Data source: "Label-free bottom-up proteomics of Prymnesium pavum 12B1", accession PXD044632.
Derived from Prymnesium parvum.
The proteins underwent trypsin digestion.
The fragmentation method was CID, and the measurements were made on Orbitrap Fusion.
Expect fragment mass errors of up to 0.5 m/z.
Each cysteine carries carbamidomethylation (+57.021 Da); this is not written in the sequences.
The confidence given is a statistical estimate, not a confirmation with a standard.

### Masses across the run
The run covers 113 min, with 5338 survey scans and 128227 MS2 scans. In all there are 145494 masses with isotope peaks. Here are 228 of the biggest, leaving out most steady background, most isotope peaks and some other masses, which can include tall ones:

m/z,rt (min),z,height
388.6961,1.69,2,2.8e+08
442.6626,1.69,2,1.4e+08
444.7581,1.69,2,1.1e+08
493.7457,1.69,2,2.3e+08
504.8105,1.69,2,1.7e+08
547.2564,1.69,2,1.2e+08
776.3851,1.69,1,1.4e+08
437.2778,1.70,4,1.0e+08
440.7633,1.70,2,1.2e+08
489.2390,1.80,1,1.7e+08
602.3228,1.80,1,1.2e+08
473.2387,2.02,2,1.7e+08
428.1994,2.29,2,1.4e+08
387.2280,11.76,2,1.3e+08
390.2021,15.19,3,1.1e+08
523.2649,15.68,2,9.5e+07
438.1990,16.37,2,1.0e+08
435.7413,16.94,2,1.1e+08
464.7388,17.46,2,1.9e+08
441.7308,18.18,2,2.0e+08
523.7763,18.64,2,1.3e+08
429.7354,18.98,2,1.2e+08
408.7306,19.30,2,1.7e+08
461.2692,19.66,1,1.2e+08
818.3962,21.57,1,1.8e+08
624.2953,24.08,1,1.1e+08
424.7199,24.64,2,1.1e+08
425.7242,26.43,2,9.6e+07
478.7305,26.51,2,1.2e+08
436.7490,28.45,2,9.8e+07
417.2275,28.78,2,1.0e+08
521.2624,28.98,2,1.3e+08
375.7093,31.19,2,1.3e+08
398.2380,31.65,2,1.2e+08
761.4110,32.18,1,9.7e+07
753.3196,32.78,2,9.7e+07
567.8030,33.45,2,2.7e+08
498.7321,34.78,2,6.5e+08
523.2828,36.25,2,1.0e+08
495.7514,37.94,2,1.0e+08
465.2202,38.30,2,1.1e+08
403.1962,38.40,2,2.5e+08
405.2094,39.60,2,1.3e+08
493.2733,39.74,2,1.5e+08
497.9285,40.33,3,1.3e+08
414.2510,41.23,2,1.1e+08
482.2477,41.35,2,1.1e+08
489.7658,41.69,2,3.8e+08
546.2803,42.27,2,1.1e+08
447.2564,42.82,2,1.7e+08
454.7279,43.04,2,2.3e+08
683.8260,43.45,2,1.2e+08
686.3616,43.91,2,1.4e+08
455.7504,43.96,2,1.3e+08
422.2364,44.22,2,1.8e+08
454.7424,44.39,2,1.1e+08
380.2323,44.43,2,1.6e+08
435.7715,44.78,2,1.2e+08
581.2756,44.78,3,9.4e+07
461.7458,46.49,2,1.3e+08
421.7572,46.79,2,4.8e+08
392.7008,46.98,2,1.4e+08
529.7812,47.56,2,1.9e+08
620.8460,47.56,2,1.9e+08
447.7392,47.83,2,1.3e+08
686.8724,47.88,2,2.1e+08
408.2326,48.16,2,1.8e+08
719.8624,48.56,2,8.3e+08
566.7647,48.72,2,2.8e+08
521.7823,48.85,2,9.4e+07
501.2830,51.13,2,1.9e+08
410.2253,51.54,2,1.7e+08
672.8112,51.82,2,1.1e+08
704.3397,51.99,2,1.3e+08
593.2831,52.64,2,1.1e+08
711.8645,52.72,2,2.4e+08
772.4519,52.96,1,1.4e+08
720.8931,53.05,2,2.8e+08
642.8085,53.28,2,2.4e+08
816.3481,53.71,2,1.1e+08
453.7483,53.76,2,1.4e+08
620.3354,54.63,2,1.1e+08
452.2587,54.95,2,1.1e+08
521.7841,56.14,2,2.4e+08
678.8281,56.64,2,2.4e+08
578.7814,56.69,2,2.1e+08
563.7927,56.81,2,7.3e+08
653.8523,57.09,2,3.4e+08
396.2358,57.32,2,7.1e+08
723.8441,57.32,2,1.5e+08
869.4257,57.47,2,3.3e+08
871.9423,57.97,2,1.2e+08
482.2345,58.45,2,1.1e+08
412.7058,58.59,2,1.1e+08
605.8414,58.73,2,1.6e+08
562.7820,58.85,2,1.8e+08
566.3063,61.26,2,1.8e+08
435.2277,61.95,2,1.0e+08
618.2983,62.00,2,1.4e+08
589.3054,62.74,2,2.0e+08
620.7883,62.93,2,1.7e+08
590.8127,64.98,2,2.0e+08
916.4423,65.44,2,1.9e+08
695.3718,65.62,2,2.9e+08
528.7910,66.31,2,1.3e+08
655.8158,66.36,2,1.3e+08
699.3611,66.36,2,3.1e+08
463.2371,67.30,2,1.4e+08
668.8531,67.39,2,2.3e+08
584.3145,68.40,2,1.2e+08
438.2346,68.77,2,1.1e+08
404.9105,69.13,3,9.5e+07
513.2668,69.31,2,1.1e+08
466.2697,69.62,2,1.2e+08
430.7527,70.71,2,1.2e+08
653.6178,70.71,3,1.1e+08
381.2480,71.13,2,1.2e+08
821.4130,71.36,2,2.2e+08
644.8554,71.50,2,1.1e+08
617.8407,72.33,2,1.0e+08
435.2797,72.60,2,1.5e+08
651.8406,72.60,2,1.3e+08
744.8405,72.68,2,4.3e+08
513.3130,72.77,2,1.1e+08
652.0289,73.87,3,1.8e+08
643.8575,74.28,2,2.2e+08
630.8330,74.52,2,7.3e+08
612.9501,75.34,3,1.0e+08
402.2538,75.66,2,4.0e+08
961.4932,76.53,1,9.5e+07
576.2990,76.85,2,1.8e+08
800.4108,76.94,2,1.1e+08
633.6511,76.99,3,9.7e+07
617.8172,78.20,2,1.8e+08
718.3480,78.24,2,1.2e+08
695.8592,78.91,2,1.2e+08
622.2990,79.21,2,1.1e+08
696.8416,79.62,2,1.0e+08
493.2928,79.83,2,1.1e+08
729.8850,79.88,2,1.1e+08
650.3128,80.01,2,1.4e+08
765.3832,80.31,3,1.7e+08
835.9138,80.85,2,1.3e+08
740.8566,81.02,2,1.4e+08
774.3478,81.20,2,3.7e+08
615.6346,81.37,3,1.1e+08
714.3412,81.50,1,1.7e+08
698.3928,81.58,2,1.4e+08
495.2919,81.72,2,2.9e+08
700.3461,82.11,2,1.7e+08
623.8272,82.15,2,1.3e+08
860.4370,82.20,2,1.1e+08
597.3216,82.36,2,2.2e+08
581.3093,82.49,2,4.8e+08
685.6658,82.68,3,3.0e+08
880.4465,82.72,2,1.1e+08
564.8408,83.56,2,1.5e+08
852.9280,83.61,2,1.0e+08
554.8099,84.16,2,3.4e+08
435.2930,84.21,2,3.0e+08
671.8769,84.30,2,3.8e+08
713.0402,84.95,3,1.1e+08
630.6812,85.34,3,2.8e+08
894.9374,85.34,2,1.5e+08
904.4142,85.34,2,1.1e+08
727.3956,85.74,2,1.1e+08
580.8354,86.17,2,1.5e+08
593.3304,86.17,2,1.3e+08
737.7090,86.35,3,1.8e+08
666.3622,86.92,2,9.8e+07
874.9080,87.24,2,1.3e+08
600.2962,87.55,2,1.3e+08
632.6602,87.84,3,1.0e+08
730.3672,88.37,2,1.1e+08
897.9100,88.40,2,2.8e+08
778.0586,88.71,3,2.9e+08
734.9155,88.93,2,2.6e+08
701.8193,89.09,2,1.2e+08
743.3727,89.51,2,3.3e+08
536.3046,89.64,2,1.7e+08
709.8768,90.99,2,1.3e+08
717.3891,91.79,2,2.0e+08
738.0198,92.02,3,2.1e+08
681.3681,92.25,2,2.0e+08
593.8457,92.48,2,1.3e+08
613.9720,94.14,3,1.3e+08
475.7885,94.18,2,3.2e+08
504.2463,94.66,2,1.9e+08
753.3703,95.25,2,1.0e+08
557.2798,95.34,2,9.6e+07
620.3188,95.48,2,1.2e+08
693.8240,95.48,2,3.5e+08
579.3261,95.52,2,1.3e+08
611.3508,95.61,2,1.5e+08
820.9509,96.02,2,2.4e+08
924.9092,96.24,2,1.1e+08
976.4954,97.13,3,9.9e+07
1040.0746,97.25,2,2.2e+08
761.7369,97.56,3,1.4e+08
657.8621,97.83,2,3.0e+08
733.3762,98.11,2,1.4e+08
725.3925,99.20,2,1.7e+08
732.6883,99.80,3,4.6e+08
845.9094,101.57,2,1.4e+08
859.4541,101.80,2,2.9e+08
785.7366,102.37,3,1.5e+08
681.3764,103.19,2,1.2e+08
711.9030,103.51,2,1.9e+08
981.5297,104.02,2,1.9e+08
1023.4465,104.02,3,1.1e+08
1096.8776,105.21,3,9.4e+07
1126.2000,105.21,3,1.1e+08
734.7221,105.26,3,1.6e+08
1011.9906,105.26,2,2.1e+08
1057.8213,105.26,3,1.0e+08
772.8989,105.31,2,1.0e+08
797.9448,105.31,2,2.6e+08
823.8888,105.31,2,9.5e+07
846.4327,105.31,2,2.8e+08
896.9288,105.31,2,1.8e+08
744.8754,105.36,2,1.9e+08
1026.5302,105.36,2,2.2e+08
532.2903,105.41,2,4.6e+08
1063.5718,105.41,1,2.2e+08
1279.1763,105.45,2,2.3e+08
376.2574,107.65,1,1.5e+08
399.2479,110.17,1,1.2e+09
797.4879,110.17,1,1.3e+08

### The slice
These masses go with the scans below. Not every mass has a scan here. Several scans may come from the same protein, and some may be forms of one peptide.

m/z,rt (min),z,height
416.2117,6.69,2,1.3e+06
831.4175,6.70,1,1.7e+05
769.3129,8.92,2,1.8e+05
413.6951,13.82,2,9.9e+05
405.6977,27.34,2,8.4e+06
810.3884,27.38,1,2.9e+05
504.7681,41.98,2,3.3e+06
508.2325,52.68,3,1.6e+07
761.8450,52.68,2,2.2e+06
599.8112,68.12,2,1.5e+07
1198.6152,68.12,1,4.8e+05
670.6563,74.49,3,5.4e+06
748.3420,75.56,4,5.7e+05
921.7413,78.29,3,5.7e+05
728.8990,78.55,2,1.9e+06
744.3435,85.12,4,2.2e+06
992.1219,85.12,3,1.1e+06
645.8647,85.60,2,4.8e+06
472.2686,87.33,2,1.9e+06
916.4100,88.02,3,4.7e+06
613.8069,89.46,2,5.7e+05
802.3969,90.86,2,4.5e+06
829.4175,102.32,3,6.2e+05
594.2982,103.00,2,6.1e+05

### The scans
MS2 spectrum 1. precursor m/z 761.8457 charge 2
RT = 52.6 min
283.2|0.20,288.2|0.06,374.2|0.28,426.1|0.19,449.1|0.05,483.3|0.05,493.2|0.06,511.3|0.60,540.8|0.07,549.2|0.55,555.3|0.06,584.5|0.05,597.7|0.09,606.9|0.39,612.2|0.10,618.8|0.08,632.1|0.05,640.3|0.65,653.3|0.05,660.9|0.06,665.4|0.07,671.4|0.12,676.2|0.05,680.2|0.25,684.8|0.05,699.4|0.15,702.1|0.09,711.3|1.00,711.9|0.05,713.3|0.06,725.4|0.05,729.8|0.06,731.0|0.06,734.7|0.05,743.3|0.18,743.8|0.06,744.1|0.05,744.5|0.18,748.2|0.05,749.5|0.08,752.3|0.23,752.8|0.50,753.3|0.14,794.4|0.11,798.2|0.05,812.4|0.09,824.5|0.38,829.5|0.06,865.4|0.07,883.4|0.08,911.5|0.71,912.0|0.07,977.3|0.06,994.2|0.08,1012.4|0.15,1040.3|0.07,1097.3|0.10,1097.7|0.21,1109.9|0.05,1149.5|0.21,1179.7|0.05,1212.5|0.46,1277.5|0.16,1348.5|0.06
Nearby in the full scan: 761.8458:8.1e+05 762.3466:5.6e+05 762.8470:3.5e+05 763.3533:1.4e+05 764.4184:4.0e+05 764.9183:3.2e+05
Annotation: 374.2: y3 +QAR, 511.3: y4 +H, 640.3: y5 +E, 711.3: y6 +A, 824.5: y7 +L, 911.5: y8 +S, 1097.7: y10 +GE, 549.2: y10^2, 1212.5: y11 +D, 606.9: y11^2, 680.2: y12^2 +F, 426.1: b3 +YFD, 483.3: b4 +G, 612.2: b5 +E, 812.4: b7 +SL, 883.4: b8 +A, 1012.4: b9 +E, 1149.5: b10 +H, 1277.5: b11 +Q, 1348.5: b12 +A, 493.2: y4-H2O, 597.7: y11-H2O^2, 794.4: b7-H2O, 865.4: b8-H2O, 283.2: a2, 671.4: y12-H2O^2 or a6, 752.8: parent-H2O^2
ID: YFDGESLAEHQAR
Reliability: secure
Also possible: n/a

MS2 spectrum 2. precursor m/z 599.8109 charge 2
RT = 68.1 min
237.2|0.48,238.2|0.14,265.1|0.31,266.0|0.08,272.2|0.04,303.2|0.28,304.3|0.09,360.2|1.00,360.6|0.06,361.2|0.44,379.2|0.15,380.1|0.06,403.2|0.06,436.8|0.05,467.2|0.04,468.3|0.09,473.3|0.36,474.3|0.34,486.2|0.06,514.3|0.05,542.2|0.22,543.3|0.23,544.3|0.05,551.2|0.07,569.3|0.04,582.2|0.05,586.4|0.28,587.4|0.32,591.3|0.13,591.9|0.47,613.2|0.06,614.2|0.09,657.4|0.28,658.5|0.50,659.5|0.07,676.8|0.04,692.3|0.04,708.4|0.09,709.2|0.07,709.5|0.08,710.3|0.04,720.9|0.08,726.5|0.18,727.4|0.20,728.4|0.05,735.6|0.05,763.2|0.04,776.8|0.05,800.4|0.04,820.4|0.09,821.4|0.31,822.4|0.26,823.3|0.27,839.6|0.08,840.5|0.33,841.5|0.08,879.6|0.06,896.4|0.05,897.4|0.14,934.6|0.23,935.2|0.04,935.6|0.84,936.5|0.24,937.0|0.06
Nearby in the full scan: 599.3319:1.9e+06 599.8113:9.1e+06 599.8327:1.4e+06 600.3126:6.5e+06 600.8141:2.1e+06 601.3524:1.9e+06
Annotation: 303.2: y3 +GAR, 360.2: y4 +G, 473.3: y5 +I, 586.4: y6 +L, 657.4: y7 +A, 820.4: y8 +Y, 934.6: y9 +N, 265.1: b2 +TY, 379.2: b3 +N, 542.2: b4 +Y, 613.2: b5 +A, 726.5: b6 +L, 839.6: b7 +I, 896.4: b8 +G, 569.3: y6-NH3, 708.4: b6-H2O, 821.4: b7-H2O, 879.6: b8-NH3, 237.2: a2, 514.3: a4
ID: TYNYALIGGAR
Reliability: secure
Also possible: n/a

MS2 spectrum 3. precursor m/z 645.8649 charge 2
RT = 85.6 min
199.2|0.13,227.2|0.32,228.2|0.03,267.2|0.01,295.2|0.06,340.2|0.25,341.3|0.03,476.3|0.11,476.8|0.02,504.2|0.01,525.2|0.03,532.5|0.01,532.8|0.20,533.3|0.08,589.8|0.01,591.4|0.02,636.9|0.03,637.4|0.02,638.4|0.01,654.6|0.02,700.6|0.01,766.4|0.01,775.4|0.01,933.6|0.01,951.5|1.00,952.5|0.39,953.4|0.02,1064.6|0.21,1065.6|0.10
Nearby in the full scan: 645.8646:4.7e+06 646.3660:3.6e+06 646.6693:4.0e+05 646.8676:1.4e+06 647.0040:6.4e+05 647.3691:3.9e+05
Annotation: 525.2: y5, 951.5: y9, 476.3: y9^2, 1064.6: y10 +I, 532.8: y10^2, 227.2: b2 +LI, 340.2: b3 +I, 766.4: b7, 199.2: a2, 636.9: parent-H2O^2, 952.5: y9 13C, 1065.6: y10 13C
ID: LIIPSELGYGTK
Reliability: probable
Also possible: n/a

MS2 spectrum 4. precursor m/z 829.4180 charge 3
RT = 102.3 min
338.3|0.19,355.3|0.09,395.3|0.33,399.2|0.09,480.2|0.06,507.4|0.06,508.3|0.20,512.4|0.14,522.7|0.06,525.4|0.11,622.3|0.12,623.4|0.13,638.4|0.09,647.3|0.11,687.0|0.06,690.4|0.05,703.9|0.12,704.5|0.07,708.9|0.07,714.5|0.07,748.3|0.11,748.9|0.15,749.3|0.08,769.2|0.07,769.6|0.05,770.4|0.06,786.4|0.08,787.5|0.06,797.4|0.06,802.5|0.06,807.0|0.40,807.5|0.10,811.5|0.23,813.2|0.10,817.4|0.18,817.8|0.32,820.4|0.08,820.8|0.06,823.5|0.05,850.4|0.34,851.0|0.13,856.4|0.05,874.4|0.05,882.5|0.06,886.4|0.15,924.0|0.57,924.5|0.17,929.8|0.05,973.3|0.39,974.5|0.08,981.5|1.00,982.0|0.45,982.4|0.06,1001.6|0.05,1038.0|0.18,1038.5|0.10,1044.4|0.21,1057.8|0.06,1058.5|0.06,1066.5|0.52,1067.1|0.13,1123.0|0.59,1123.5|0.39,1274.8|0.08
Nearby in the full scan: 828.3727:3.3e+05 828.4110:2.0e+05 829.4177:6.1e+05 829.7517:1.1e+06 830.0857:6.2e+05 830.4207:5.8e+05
Annotation: 512.4: y4, 886.4: y8, 973.3: y9 +S, 1044.4: y10 +A, 522.7: y10^2, 708.9: y14^2, 807.0: y16^2 +PV, 850.4: y17^2 +S, 924.0: y18^2 +F, 981.5: y19^2 +D, 1038.0: y20^2 +L, 1066.5: y21^2 +G, 1123.0: y22^2 +L, 355.3: b3 +QIL, 525.4: b5 +GL, 874.4: b8 +DFS, 338.3: b3-NH3, 395.3: b4-NH3, 507.4: b5-H2O, 508.3: b5-NH3, 622.3: b6-H2O, 623.4: b6-NH3, 856.4: b8-H2O, 748.3: b15-H2O^2, 820.4: b17-H2O^2, 823.5: parent-H2O^3
ID: QILGLDFSPVGTTLASGSDDHTVR
Reliability: secure
Also possible: n/a

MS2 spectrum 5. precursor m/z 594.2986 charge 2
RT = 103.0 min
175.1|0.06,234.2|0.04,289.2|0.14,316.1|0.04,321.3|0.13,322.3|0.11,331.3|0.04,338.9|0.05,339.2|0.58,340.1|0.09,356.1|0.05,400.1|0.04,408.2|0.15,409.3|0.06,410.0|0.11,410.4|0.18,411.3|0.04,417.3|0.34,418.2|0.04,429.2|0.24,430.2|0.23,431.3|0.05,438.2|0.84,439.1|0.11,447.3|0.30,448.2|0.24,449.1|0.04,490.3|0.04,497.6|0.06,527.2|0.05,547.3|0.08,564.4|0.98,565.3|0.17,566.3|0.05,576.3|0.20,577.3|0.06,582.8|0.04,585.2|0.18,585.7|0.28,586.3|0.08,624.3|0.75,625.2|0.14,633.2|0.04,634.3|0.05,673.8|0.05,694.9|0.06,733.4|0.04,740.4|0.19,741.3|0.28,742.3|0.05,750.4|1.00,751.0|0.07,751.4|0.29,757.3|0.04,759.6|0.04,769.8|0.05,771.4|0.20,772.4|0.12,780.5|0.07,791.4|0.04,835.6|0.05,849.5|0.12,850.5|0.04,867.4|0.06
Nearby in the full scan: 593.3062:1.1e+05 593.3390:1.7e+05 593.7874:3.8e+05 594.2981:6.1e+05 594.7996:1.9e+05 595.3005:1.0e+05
Annotation: 175.1: y1 +R, 289.2: y2 +N, 417.3: y3 +Q, 564.4: y4 +F, 750.4: y5 +W, 849.5: y6 +V, 339.2: b3 +[-17.0265]-QVQ, 438.2: b4 +V, 624.3: b5 +W, 771.4: b6 +F, 547.3: y4-NH3, 733.4: y5-NH3, 321.3: b3-H2O, 585.2: parent-H2O^2, 418.2: y3 13C, 439.1: b4 13C, 565.3: y4 13C, 625.2: b5 13C, 772.4: b6 13C, 850.5: y6 13C
ID: [-17.0265]-QVQVWFQNR
Reliability: secure
Also possible: n/a

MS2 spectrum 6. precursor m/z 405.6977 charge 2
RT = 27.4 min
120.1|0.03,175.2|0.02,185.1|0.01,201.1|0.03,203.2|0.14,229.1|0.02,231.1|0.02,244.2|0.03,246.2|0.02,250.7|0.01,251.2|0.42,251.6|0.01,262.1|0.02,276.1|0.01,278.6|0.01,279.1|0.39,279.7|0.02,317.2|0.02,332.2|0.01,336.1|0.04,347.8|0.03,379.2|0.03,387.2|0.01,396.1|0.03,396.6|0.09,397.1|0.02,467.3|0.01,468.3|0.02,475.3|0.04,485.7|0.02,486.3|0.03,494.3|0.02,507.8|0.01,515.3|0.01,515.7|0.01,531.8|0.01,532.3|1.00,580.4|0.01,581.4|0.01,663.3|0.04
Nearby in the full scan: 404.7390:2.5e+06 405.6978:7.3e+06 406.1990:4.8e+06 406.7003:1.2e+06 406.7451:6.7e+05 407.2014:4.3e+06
Annotation: 175.2: y1 +R, 317.2: y3 +AA, 475.3: y5 +AS, 532.3: y6 +G, 663.3: y7 +M, 279.1: b2 +FM, 336.1: b3 +G, 251.2: a2, 379.2: a4, 396.6: parent-H2O^2
ID: FMGASAAR
Reliability: secure
Also possible: n/a

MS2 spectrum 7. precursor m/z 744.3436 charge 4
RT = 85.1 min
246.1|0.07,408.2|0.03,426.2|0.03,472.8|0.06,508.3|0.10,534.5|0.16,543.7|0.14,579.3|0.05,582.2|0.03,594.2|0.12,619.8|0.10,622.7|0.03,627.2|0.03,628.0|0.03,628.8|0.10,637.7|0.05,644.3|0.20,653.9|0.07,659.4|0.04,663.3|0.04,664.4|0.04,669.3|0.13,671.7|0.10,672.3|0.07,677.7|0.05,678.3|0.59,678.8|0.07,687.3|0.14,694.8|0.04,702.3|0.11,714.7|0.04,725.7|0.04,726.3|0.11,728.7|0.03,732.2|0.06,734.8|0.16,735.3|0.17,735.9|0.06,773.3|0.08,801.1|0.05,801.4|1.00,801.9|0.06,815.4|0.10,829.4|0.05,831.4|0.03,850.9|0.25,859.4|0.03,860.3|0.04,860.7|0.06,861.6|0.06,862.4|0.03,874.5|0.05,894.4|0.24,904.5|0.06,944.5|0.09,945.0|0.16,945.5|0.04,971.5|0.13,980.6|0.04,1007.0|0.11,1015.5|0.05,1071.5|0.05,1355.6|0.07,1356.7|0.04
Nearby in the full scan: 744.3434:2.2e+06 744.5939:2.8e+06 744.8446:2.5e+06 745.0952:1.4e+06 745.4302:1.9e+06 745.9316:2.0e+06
Annotation: 246.1: y2 +AR, 773.3: y7, 579.3: y10^2 +LRD, 850.9: y15^2, 894.4: y16^2 +S, 945.0: y17^2 +T, 980.6: y18^2 +A, 702.3: b6, 815.4: b7 +I, 408.2: b7^2, 944.5: b8 +E, 472.8: b8^2, 1015.5: b9 +A, 508.3: b9^2, 543.7: b10^2 +A, 594.2: b11^2 +T, 734.8: b20^3, 971.5: y18-H2O^2, 1007.0: y19-H2O^2, 426.2: b4-H2O, 687.3: b13^2 or y12^2, 801.4: y14^2 or b15^2
ID: ARTDEEIEAATSVPMSELRDPEADDAR
Reliability: secure
Also possible: n/a

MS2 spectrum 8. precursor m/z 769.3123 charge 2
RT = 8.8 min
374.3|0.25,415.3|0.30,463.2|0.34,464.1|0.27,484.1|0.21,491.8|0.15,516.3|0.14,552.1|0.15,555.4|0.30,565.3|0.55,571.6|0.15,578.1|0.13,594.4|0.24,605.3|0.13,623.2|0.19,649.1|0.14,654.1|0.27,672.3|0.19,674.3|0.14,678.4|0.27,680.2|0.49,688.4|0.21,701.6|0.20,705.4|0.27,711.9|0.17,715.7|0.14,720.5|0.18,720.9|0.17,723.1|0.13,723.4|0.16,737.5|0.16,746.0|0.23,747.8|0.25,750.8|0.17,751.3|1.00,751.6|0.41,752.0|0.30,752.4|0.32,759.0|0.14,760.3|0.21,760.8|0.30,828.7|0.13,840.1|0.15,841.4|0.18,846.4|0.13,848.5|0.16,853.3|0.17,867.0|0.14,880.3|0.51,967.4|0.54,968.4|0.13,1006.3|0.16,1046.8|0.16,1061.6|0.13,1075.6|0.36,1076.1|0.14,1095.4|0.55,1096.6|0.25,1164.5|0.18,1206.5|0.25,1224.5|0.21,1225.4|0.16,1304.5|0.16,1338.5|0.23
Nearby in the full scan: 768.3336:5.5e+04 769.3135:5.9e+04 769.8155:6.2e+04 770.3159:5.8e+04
Annotation: 565.3: y5, 680.2: y6 +D, 751.3: y7 +A, 880.3: y8 +E, 967.4: y9 +S, 484.1: y9^2, 1095.4: y10 +Q, 1224.5: y11 +E, 1338.5: y12 +N, 1304.5: b12, 760.3: parent-H2O^2, 968.4: y9 13C, 1096.6: y10 13C, 1225.4: y11 13C
ID: AQNEQSEADDTDSK
Reliability: secure
Also possible: n/a

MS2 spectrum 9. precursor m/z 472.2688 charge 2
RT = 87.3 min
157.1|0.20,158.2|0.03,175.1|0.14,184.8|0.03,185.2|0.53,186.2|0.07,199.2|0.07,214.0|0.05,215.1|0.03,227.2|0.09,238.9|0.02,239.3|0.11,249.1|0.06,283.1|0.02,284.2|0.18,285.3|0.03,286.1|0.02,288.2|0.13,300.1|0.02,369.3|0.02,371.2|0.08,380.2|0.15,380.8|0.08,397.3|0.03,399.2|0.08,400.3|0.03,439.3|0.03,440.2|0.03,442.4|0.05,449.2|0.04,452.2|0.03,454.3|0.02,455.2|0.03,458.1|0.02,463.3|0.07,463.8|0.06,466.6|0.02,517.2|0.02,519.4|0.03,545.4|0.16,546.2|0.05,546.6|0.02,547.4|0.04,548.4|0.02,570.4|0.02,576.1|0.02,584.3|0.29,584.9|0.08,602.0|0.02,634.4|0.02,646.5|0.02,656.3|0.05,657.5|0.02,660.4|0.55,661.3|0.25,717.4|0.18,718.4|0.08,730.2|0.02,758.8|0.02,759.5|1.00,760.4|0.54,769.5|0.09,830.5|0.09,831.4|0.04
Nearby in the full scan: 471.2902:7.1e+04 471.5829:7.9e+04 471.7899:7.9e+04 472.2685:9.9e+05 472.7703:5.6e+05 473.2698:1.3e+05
Annotation: 175.1: y1 +R, 288.2: y2 +L, 545.4: y4 +AW, 660.4: y5 +D, 759.5: y6 +V, 380.2: y6^2, 830.5: y7 +A, 185.2: b2 +LA, 284.2: b3 +V, 399.2: b4 +D, 656.3: b6 +AW, 769.5: b7 +L, 452.2: b5-H2O, 157.1: a2 or y1-H2O, 463.3: parent-H2O^2, 400.3: b4 13C, 546.2: y4 13C, 657.5: b6 13C, 661.3: y5 13C, 760.4: y6 13C, 831.4: y7 13C
ID: LAVDAWLR
Reliability: secure
Also possible: n/a

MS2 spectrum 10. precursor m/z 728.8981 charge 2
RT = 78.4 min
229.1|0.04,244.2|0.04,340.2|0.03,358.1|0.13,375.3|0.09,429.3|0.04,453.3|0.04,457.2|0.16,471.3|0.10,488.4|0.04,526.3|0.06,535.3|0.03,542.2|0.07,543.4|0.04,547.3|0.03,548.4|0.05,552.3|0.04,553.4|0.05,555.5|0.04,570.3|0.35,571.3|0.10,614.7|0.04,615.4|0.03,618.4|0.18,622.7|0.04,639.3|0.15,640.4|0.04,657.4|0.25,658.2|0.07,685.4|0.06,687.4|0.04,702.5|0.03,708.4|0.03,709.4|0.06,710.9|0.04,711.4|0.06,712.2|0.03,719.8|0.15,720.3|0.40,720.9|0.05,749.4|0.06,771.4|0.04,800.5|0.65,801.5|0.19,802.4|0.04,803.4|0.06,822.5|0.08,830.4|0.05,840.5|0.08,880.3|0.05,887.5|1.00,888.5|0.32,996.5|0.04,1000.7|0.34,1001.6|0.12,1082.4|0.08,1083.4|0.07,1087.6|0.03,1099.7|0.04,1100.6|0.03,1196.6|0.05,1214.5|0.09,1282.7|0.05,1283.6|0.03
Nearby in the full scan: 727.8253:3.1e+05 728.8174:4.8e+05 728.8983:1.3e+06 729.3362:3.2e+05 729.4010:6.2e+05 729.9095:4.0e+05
Annotation: 375.3: y3 +TVR, 488.4: y4 +L, 800.5: y7 +PSQ, 887.5: y8 +S, 1000.7: y9 +L, 1099.7: y10 +V, 229.1: b2 +VE, 358.1: b3 +E, 457.2: b4 +V, 570.3: b5 +L, 657.4: b6 +S, 1282.7: b12, 471.3: y4-NH3, 685.4: y6-H2O, 340.2: b3-H2O, 552.3: b5-H2O, 639.3: b6-H2O, 429.3: a4, 542.2: a5, 720.3: parent-H2O^2, 571.3: b5 13C, 640.4: b6-H2O 13C, 658.2: b6 13C, 801.5: y7 13C, 888.5: y8 13C, 1001.6: y9 13C, 1100.6: y10 13C, 1283.6: b12 13C
ID: VEEVLSPSQLTVR
Reliability: secure
Also possible: n/a

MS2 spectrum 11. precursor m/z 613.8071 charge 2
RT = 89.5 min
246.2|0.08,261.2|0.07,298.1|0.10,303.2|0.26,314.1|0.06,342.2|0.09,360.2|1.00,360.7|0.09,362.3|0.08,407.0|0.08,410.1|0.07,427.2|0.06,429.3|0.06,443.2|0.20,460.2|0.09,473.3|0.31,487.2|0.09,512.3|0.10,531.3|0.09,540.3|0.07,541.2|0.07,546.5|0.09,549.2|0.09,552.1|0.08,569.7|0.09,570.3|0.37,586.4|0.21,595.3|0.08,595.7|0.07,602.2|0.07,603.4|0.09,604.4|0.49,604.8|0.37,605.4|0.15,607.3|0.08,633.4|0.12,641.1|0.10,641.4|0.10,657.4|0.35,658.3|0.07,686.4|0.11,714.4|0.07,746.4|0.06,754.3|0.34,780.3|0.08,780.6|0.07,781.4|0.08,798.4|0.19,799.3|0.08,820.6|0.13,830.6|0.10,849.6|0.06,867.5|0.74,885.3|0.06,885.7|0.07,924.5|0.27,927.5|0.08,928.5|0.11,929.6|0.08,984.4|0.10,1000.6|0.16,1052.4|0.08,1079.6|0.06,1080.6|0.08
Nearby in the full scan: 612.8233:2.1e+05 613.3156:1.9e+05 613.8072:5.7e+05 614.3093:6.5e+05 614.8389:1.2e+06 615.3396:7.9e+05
Against scan 2, this peptide measures about 27.99 Da heavier. The peaks in common include that scan's y3, y4, y5, y6, y7 and y8. Shifted by that mass: scan 2's b3 to 407.0, b4 to 570.3, b5 to 641.4, b6 to 754.3, b7 to 867.5.
Annotation: 246.2: y2 +AR, 303.2: y3 +G, 360.2: y4 +G, 473.3: y5 +I, 586.4: y6 +L, 657.4: y7 +A, 820.6: y8 +Y, 407.0: b3 +[+27.9949]-TYN, 570.3: b4 +Y, 641.4: b5 +A, 754.3: b6 +L, 867.5: b7 +I, 924.5: b8 +G, 1052.4: b10 +GA, 342.2: y4-H2O, 1079.6: y10-H2O, 1080.6: y10-NH3, 552.1: b4-H2O, 849.6: b7-H2O, 604.4: parent-H2O^2, 658.3: y7 13C
ID: [+27.9949]-TYNYALIGGAR
Reliability: probable
Also possible: n/a

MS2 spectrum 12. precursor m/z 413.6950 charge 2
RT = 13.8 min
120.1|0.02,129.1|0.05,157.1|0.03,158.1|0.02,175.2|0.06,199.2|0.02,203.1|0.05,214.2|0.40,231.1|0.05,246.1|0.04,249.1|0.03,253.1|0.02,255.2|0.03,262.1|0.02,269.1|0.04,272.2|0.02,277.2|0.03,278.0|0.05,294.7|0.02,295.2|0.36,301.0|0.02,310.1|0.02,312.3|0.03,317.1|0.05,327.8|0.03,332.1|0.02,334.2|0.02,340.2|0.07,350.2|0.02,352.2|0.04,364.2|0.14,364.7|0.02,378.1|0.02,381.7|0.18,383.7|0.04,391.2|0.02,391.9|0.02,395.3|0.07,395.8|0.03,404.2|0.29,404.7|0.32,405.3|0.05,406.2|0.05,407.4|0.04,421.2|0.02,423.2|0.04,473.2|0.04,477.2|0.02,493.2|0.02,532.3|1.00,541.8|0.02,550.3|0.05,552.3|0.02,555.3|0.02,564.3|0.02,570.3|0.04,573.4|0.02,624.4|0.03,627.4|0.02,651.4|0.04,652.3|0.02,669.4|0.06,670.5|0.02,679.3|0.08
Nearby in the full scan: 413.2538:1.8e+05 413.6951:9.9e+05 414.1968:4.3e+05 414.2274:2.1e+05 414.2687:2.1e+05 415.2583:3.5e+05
Against scan 6, the neutral mass is about 15.99 Da heavier. Shared peaks include that scan's y1 and y6. Shifted by that mass: scan 6's b2 to 295.2, b3 to 352.2, y7 to 679.3.
Annotation: 175.2: y1 +R, 246.1: y2 +A, 404.2: y4 +SA, 532.3: y6 +GA, 679.3: y7 +M[+15.9949], 295.2: b2 +FM[+15.9949], 352.2: b3 +G, 423.2: b4 +A, 157.1: y1-H2O, 277.2: b2-H2O, 624.4: a7, 404.7: parent-H2O^2
ID: FM[+15.9949]GASAAR
Reliability: secure
Also possible: n/a

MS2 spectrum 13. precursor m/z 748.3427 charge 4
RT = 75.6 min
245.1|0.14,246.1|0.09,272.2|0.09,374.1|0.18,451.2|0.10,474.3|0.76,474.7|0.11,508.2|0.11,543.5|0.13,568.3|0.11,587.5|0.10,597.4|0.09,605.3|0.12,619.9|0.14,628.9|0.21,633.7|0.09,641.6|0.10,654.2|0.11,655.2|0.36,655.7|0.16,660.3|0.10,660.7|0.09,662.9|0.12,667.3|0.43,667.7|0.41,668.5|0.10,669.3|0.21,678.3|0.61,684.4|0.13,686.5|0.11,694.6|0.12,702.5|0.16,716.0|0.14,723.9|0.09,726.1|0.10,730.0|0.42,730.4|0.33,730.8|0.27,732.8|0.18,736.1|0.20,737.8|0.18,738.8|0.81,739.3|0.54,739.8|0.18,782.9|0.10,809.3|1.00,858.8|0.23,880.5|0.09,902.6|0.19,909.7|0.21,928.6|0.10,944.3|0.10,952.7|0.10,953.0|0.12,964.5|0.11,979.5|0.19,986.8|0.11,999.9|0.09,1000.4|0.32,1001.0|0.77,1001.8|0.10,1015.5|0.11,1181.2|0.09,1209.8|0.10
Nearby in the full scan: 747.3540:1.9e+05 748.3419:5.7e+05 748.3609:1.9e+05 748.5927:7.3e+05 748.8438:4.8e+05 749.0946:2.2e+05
Against scan 7, the neutral mass is about 16.00 Da heavier. Shared peaks include that scan's b9 and b9^2. Shifted by that mass, divided by the ion's charge: that scan's y15^2 to 858.8, y16^2 to 902.6, y17^2 to 953.0.
Annotation: 858.8: y15^2, 902.6: y16^2 +S, 953.0: y17^2 +T, 1209.8: y22^2, 1015.5: b9, 508.2: b9^2, 736.1: b14^2, 678.3: b13-H2O^2, 809.3: y14^2 or b15^2
ID: ARTDEEIEAATSVPM[+15.9949]SELRDPEADDAR
Reliability: probable
Also possible: n/a

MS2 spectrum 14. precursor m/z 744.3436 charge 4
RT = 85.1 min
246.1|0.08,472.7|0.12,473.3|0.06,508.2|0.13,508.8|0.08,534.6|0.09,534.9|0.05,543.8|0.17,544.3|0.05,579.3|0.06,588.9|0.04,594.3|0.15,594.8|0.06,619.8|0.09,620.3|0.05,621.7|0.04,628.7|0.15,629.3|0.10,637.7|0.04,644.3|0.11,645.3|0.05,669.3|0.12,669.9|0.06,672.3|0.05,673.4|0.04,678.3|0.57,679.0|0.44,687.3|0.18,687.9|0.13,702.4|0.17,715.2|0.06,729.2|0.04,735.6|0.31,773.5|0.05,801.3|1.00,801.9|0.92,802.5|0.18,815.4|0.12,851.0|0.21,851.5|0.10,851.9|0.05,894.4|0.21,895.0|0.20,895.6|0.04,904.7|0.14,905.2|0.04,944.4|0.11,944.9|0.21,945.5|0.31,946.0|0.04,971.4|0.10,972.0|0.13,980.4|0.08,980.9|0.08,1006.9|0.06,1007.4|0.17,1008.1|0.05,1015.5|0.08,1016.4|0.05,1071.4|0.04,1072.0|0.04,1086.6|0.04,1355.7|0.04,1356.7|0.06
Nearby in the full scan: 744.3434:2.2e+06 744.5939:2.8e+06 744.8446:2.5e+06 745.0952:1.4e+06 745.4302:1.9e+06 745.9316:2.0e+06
The same precursor as scan 7 and at about the same time. Shared peaks include that scan's b11^2, y2, y7, y10^2, y15^2, y16^2, y17^2 and y18^2.
Annotation: 246.1: y2 +AR, 773.5: y7, 579.3: y10^2 +LRD, 851.0: y15^2, 894.4: y16^2 +S, 944.9: y17^2 +T, 980.4: y18^2 +A, 702.4: b6, 815.4: b7 +I, 944.4: b8 +E, 472.7: b8^2, 1015.5: b9 +A, 508.2: b9^2, 1086.6: b10 +A, 543.8: b10^2, 594.3: b11^2 +T, 735.6: b14^2 +SVP, 971.4: y18-H2O^2, 687.3: b13^2 or y12^2, 801.3: y14^2 or b15^2, 1016.4: b9 13C
ID: ARTDEEIEAATSVPMSELRDPEADDAR
Reliability: secure
Also possible: n/a

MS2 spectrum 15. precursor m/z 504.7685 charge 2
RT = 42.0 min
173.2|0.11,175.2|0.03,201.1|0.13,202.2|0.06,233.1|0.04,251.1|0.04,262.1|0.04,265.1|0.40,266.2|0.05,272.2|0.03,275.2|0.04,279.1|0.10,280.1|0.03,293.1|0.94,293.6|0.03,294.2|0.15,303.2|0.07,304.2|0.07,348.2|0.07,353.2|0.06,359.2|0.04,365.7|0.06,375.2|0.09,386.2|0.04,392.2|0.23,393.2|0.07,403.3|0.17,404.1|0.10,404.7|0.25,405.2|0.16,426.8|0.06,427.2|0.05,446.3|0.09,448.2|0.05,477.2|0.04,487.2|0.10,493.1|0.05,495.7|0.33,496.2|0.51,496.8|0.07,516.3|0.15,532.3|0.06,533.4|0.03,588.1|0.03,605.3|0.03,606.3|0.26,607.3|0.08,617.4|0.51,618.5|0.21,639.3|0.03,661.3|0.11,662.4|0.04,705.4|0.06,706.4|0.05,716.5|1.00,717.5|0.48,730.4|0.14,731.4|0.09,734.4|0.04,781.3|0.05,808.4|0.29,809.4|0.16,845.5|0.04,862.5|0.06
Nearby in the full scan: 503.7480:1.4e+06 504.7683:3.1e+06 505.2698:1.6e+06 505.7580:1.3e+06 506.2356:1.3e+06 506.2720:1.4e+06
Annotation: 275.2: y2 +KK, 808.4: y7, 404.7: y7^2, 201.1: b2 +AE, 605.3: b6, 734.4: b7 +E, 862.5: b8 +K, 386.2: y3-H2O, 403.3: b4-H2O, 845.5: b8-NH3, 173.2: a2, 496.2: parent-H2O^2, 809.4: y7 13C
ID: AEYGAIEKK
Reliability: uncertain
Also possible: IESYLVER (outside chance)
The fragments do not clearly separate these candidates.

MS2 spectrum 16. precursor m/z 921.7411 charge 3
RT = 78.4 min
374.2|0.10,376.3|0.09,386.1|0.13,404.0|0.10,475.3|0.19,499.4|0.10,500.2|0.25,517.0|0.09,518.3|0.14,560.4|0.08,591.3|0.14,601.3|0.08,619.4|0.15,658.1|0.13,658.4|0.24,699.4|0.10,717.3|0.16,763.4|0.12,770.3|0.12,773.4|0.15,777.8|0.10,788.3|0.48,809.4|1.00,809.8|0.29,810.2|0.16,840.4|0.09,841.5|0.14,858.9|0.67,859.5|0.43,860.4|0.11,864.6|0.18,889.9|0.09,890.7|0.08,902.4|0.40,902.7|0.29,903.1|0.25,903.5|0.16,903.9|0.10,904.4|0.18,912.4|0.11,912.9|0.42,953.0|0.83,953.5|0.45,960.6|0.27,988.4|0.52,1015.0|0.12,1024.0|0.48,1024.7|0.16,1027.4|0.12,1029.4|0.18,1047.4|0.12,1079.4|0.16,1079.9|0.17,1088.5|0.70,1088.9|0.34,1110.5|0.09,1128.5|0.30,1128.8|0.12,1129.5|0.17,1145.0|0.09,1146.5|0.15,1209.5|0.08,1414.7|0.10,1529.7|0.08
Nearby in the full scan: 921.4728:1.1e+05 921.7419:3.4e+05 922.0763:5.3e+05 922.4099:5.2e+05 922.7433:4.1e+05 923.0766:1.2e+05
Against scan 13, this peptide measures about 227.14 Da lighter. Recurring here: that scan's y15^2, y16^2, y17^2 and y22^2. Moved by the same mass: that scan's b9 to 788.3 (b7 here).
Annotation: 773.4: y7, 809.4: y14^2, 858.9: y15^2 +V, 902.4: y16^2 +S, 953.0: y17^2 +T, 988.4: y18^2 +A, 1024.0: y19^2 +A, 1088.5: y20^2 +E, 1209.5: y22^2 +EI, 475.3: b4, 717.3: b6 +IE, 788.3: b7 +A, 859.5: b8 +A, 960.6: b9 +T, 1047.4: b10 +S, 1146.5: b11 +V, 658.4: y6-H2O, 699.4: b6-H2O, 770.3: b7-H2O, 841.5: b8-H2O, 1145.0: b21^2 or y21^2, 860.4: b8 13C
ID: TDEEIEAATSVPM[+15.9949]SELRDPEADDAR
Reliability: probable
Also possible: n/a

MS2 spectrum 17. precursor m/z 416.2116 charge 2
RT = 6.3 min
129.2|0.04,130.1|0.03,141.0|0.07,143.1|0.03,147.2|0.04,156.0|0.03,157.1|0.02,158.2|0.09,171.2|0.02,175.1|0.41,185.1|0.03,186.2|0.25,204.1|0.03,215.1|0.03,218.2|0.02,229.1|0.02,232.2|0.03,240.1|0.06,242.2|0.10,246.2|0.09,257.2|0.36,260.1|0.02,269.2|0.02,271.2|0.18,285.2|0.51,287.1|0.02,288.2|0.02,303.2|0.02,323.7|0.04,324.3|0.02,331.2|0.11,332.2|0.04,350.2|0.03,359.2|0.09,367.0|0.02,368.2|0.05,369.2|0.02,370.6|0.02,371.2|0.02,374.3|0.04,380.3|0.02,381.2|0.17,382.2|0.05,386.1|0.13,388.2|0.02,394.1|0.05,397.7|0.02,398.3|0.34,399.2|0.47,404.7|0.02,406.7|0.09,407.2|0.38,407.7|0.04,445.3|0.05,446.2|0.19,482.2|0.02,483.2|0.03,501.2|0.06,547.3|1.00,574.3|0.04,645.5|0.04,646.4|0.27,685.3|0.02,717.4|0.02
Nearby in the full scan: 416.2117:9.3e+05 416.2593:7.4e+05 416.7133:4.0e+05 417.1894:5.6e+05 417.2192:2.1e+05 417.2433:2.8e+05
Annotation: 147.2: y1 +K, 331.2: y3 +PS, 446.2: y4 +D, 547.3: y5 +T, 646.4: y6 +V, 323.7: y6^2, 717.4: y7 +A, 359.2: y7^2, 186.2: b3 +GGA, 285.2: b4 +V, 386.1: b5 +T, 501.2: b6 +D, 685.3: b8 +PS, 129.2: y1-H2O, 368.2: b5-H2O, 483.2: b6-H2O, 158.2: a3, 407.2: parent-H2O^2
ID: GGAVTDPSK
Reliability: secure
Also possible: n/a

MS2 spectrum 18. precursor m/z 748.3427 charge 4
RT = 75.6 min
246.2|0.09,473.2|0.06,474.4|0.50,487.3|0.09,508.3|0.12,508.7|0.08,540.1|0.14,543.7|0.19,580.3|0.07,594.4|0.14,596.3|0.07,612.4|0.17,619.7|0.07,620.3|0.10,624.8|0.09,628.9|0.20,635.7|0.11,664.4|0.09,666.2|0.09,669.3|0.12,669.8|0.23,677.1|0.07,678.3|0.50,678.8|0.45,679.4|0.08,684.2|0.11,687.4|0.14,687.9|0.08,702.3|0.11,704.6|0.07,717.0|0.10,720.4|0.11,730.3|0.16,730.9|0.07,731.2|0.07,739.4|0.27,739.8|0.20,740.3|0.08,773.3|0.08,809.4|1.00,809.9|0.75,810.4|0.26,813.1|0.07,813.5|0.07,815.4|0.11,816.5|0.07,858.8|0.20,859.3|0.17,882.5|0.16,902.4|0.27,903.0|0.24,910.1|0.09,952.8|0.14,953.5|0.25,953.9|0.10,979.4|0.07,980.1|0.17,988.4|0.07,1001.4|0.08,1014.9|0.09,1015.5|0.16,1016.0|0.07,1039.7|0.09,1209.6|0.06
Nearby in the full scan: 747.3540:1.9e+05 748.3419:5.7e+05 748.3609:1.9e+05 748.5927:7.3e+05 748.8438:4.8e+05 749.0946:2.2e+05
The same precursor as scan 13 and at about the same time. Shared peaks include that scan's b9, b9^2, y15^2, y16^2, y17^2 and y22^2.
Annotation: 246.2: y2 +AR, 773.3: y7, 540.1: y14^3, 858.8: y15^2 +V, 902.4: y16^2 +S, 952.8: y17^2 +T, 988.4: y18^2 +A, 1209.6: y22^2, 702.3: b6, 815.4: b7 +I, 1015.5: b9 +EA, 508.3: b9^2, 543.7: b10^2 +A, 594.4: b11^2 +T, 979.4: y18-H2O^2, 684.2: b6-H2O, 678.3: b13-H2O^2, 687.4: b13^2 or y12^2, 809.4: y14^2 or b15^2, 816.5: b7 13C
ID: ARTDEEIEAATSVPM[+15.9949]SELRDPEADDAR
Reliability: probable
Also possible: n/a

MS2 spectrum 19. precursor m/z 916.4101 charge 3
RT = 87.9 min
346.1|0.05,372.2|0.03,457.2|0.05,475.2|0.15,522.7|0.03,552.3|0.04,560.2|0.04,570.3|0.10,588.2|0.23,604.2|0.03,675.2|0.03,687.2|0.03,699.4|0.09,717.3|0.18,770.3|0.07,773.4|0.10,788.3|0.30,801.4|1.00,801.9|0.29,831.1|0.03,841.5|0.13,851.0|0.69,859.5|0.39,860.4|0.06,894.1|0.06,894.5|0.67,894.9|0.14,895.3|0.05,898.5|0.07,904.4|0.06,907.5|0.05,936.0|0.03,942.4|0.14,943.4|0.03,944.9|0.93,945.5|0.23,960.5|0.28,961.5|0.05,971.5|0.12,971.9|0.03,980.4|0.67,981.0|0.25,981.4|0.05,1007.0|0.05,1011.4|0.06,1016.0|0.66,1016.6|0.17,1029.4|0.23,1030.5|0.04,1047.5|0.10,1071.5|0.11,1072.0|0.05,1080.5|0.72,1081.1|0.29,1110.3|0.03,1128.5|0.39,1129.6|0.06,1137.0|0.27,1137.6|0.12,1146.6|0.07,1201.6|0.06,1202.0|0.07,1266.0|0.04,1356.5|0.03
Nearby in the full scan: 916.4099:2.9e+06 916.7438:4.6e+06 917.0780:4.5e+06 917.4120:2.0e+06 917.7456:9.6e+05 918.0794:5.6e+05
Against scan 16, this peptide measures about 15.99 Da lighter. Recurring here: scan 16's b4, b6, b7, b8, b9, b10, b11 and y7. Shifted by that mass, divided by the ion's charge: scan 16's y14^2 to 801.4, y15^2 to 851.0, y16^2 to 894.5, y17^2 to 944.9, y18^2 to 980.4.
Annotation: 773.4: y7, 801.4: y14^2, 851.0: y15^2 +V, 894.5: y16^2 +S, 944.9: y17^2 +T, 980.4: y18^2 +A, 1016.0: y19^2 +A, 1080.5: y20^2 +E, 1202.0: y22^2 +EI, 346.1: b3 +TDE, 475.2: b4 +E, 588.2: b5 +I, 717.3: b6 +E, 788.3: b7 +A, 859.5: b8 +A, 960.5: b9 +T, 1047.5: b10 +S, 1146.6: b11 +V, 936.0: y17-H2O^2, 971.5: y18-H2O^2, 1007.0: y19-H2O^2, 1071.5: y20-H2O^2, 457.2: b4-H2O, 570.3: b5-H2O, 699.4: b6-H2O, 770.3: b7-H2O, 942.4: b9-H2O, 1029.4: b10-H2O, 560.2: a5, 860.4: b8 13C, 943.4: b9-H2O 13C, 961.5: b9 13C, 1030.5: b10-H2O 13C
ID: TDEEIEAATSVPMSELRDPEADDAR
Reliability: secure
Also possible: n/a

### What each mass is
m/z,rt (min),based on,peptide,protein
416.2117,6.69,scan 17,GGAVTDPSK,"Cytochrome b-c1 complex subunit Rieske, mitochondrial (A0AB34KBF1)"
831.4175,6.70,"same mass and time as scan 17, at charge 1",GGAVTDPSK,"Cytochrome b-c1 complex subunit Rieske, mitochondrial (A0AB34KBF1)"
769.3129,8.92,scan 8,AQNEQSEADDTDSK,Homeobox domain-containing protein (A0AB34K234)
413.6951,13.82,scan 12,FM[+15.9949]GASAAR,"Cytochrome b-c1 complex subunit Rieske, mitochondrial (A0AB34KBF1)"
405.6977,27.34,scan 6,FMGASAAR,"Cytochrome b-c1 complex subunit Rieske, mitochondrial (A0AB34KBF1)"
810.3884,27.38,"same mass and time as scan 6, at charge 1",FMGASAAR,"Cytochrome b-c1 complex subunit Rieske, mitochondrial (A0AB34KBF1)"
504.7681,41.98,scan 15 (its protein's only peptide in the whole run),AEYGAIEKK (only a guess),"PX domain-containing protein (A0AB34J255), if the peptide is right (rests on one peptide)"
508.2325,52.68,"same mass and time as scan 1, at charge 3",YFDGESLAEHQAR,"Cytochrome b-c1 complex subunit Rieske, mitochondrial (A0AB34KBF1)"
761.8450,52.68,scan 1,YFDGESLAEHQAR,"Cytochrome b-c1 complex subunit Rieske, mitochondrial (A0AB34KBF1)"
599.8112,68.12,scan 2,TYNYALIGGAR,"Cytochrome b-c1 complex subunit Rieske, mitochondrial (A0AB34KBF1)"
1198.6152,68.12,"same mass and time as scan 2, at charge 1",TYNYALIGGAR,"Cytochrome b-c1 complex subunit Rieske, mitochondrial (A0AB34KBF1)"
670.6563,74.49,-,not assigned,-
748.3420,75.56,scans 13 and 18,ARTDEEIEAATSVPM[+15.9949]SELRDPEADDAR,"Cytochrome b-c1 complex subunit Rieske, mitochondrial (A0AB34KBF1)"
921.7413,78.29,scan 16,TDEEIEAATSVPM[+15.9949]SELRDPEADDAR,"Cytochrome b-c1 complex subunit Rieske, mitochondrial (A0AB34KBF1)"
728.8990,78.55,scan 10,VEEVLSPSQLTVR,NADH dehydrogenase (A0AB34ICW0)
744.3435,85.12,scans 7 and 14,ARTDEEIEAATSVPMSELRDPEADDAR,"Cytochrome b-c1 complex subunit Rieske, mitochondrial (A0AB34KBF1)"
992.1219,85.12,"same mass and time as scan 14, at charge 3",ARTDEEIEAATSVPMSELRDPEADDAR,"Cytochrome b-c1 complex subunit Rieske, mitochondrial (A0AB34KBF1)"
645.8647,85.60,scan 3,LIIPSELGYGTK,peptidylprolyl isomerase (A0AB34IKX6)
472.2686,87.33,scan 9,LAVDAWLR,NADH dehydrogenase (A0AB34ICW0)
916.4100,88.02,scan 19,TDEEIEAATSVPMSELRDPEADDAR,"Cytochrome b-c1 complex subunit Rieske, mitochondrial (A0AB34KBF1)"
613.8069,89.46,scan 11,[+27.9949]-TYNYALIGGAR,"Cytochrome b-c1 complex subunit Rieske, mitochondrial (A0AB34KBF1)"
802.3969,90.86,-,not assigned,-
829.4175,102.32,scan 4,QILGLDFSPVGTTLASGSDDHTVR,Pre-mRNA processing factor 4 (PRP4)-like domain-containing protein (A0AB34JU43)
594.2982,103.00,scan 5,[-17.0265]-QVQVWFQNR,Homeobox domain-containing protein (A0AB34K234)

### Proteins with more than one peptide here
- Scans 1, 2, 6, 7, 11, 12, 13, 14, 16, 17, 18 and 19: 6 peptides of Cytochrome b-c1 complex subunit Rieske, mitochondrial (AB1Y20_000785, A0AB34KBF1). These scans cover residues 38-59, 69-87 and 135-161 of its 231 residues.
- Scans 5 and 8: 2 peptides of Homeobox domain-containing protein (AB1Y20_016088, A0AB34K234). These scans cover residues 235-243 and 343-356 of its 385 residues.
- Scans 9 and 10: 2 peptides of NADH dehydrogenase (AB1Y20_017189, A0AB34ICW0). These scans cover residues 314-326 and 369-376 of its 524 residues.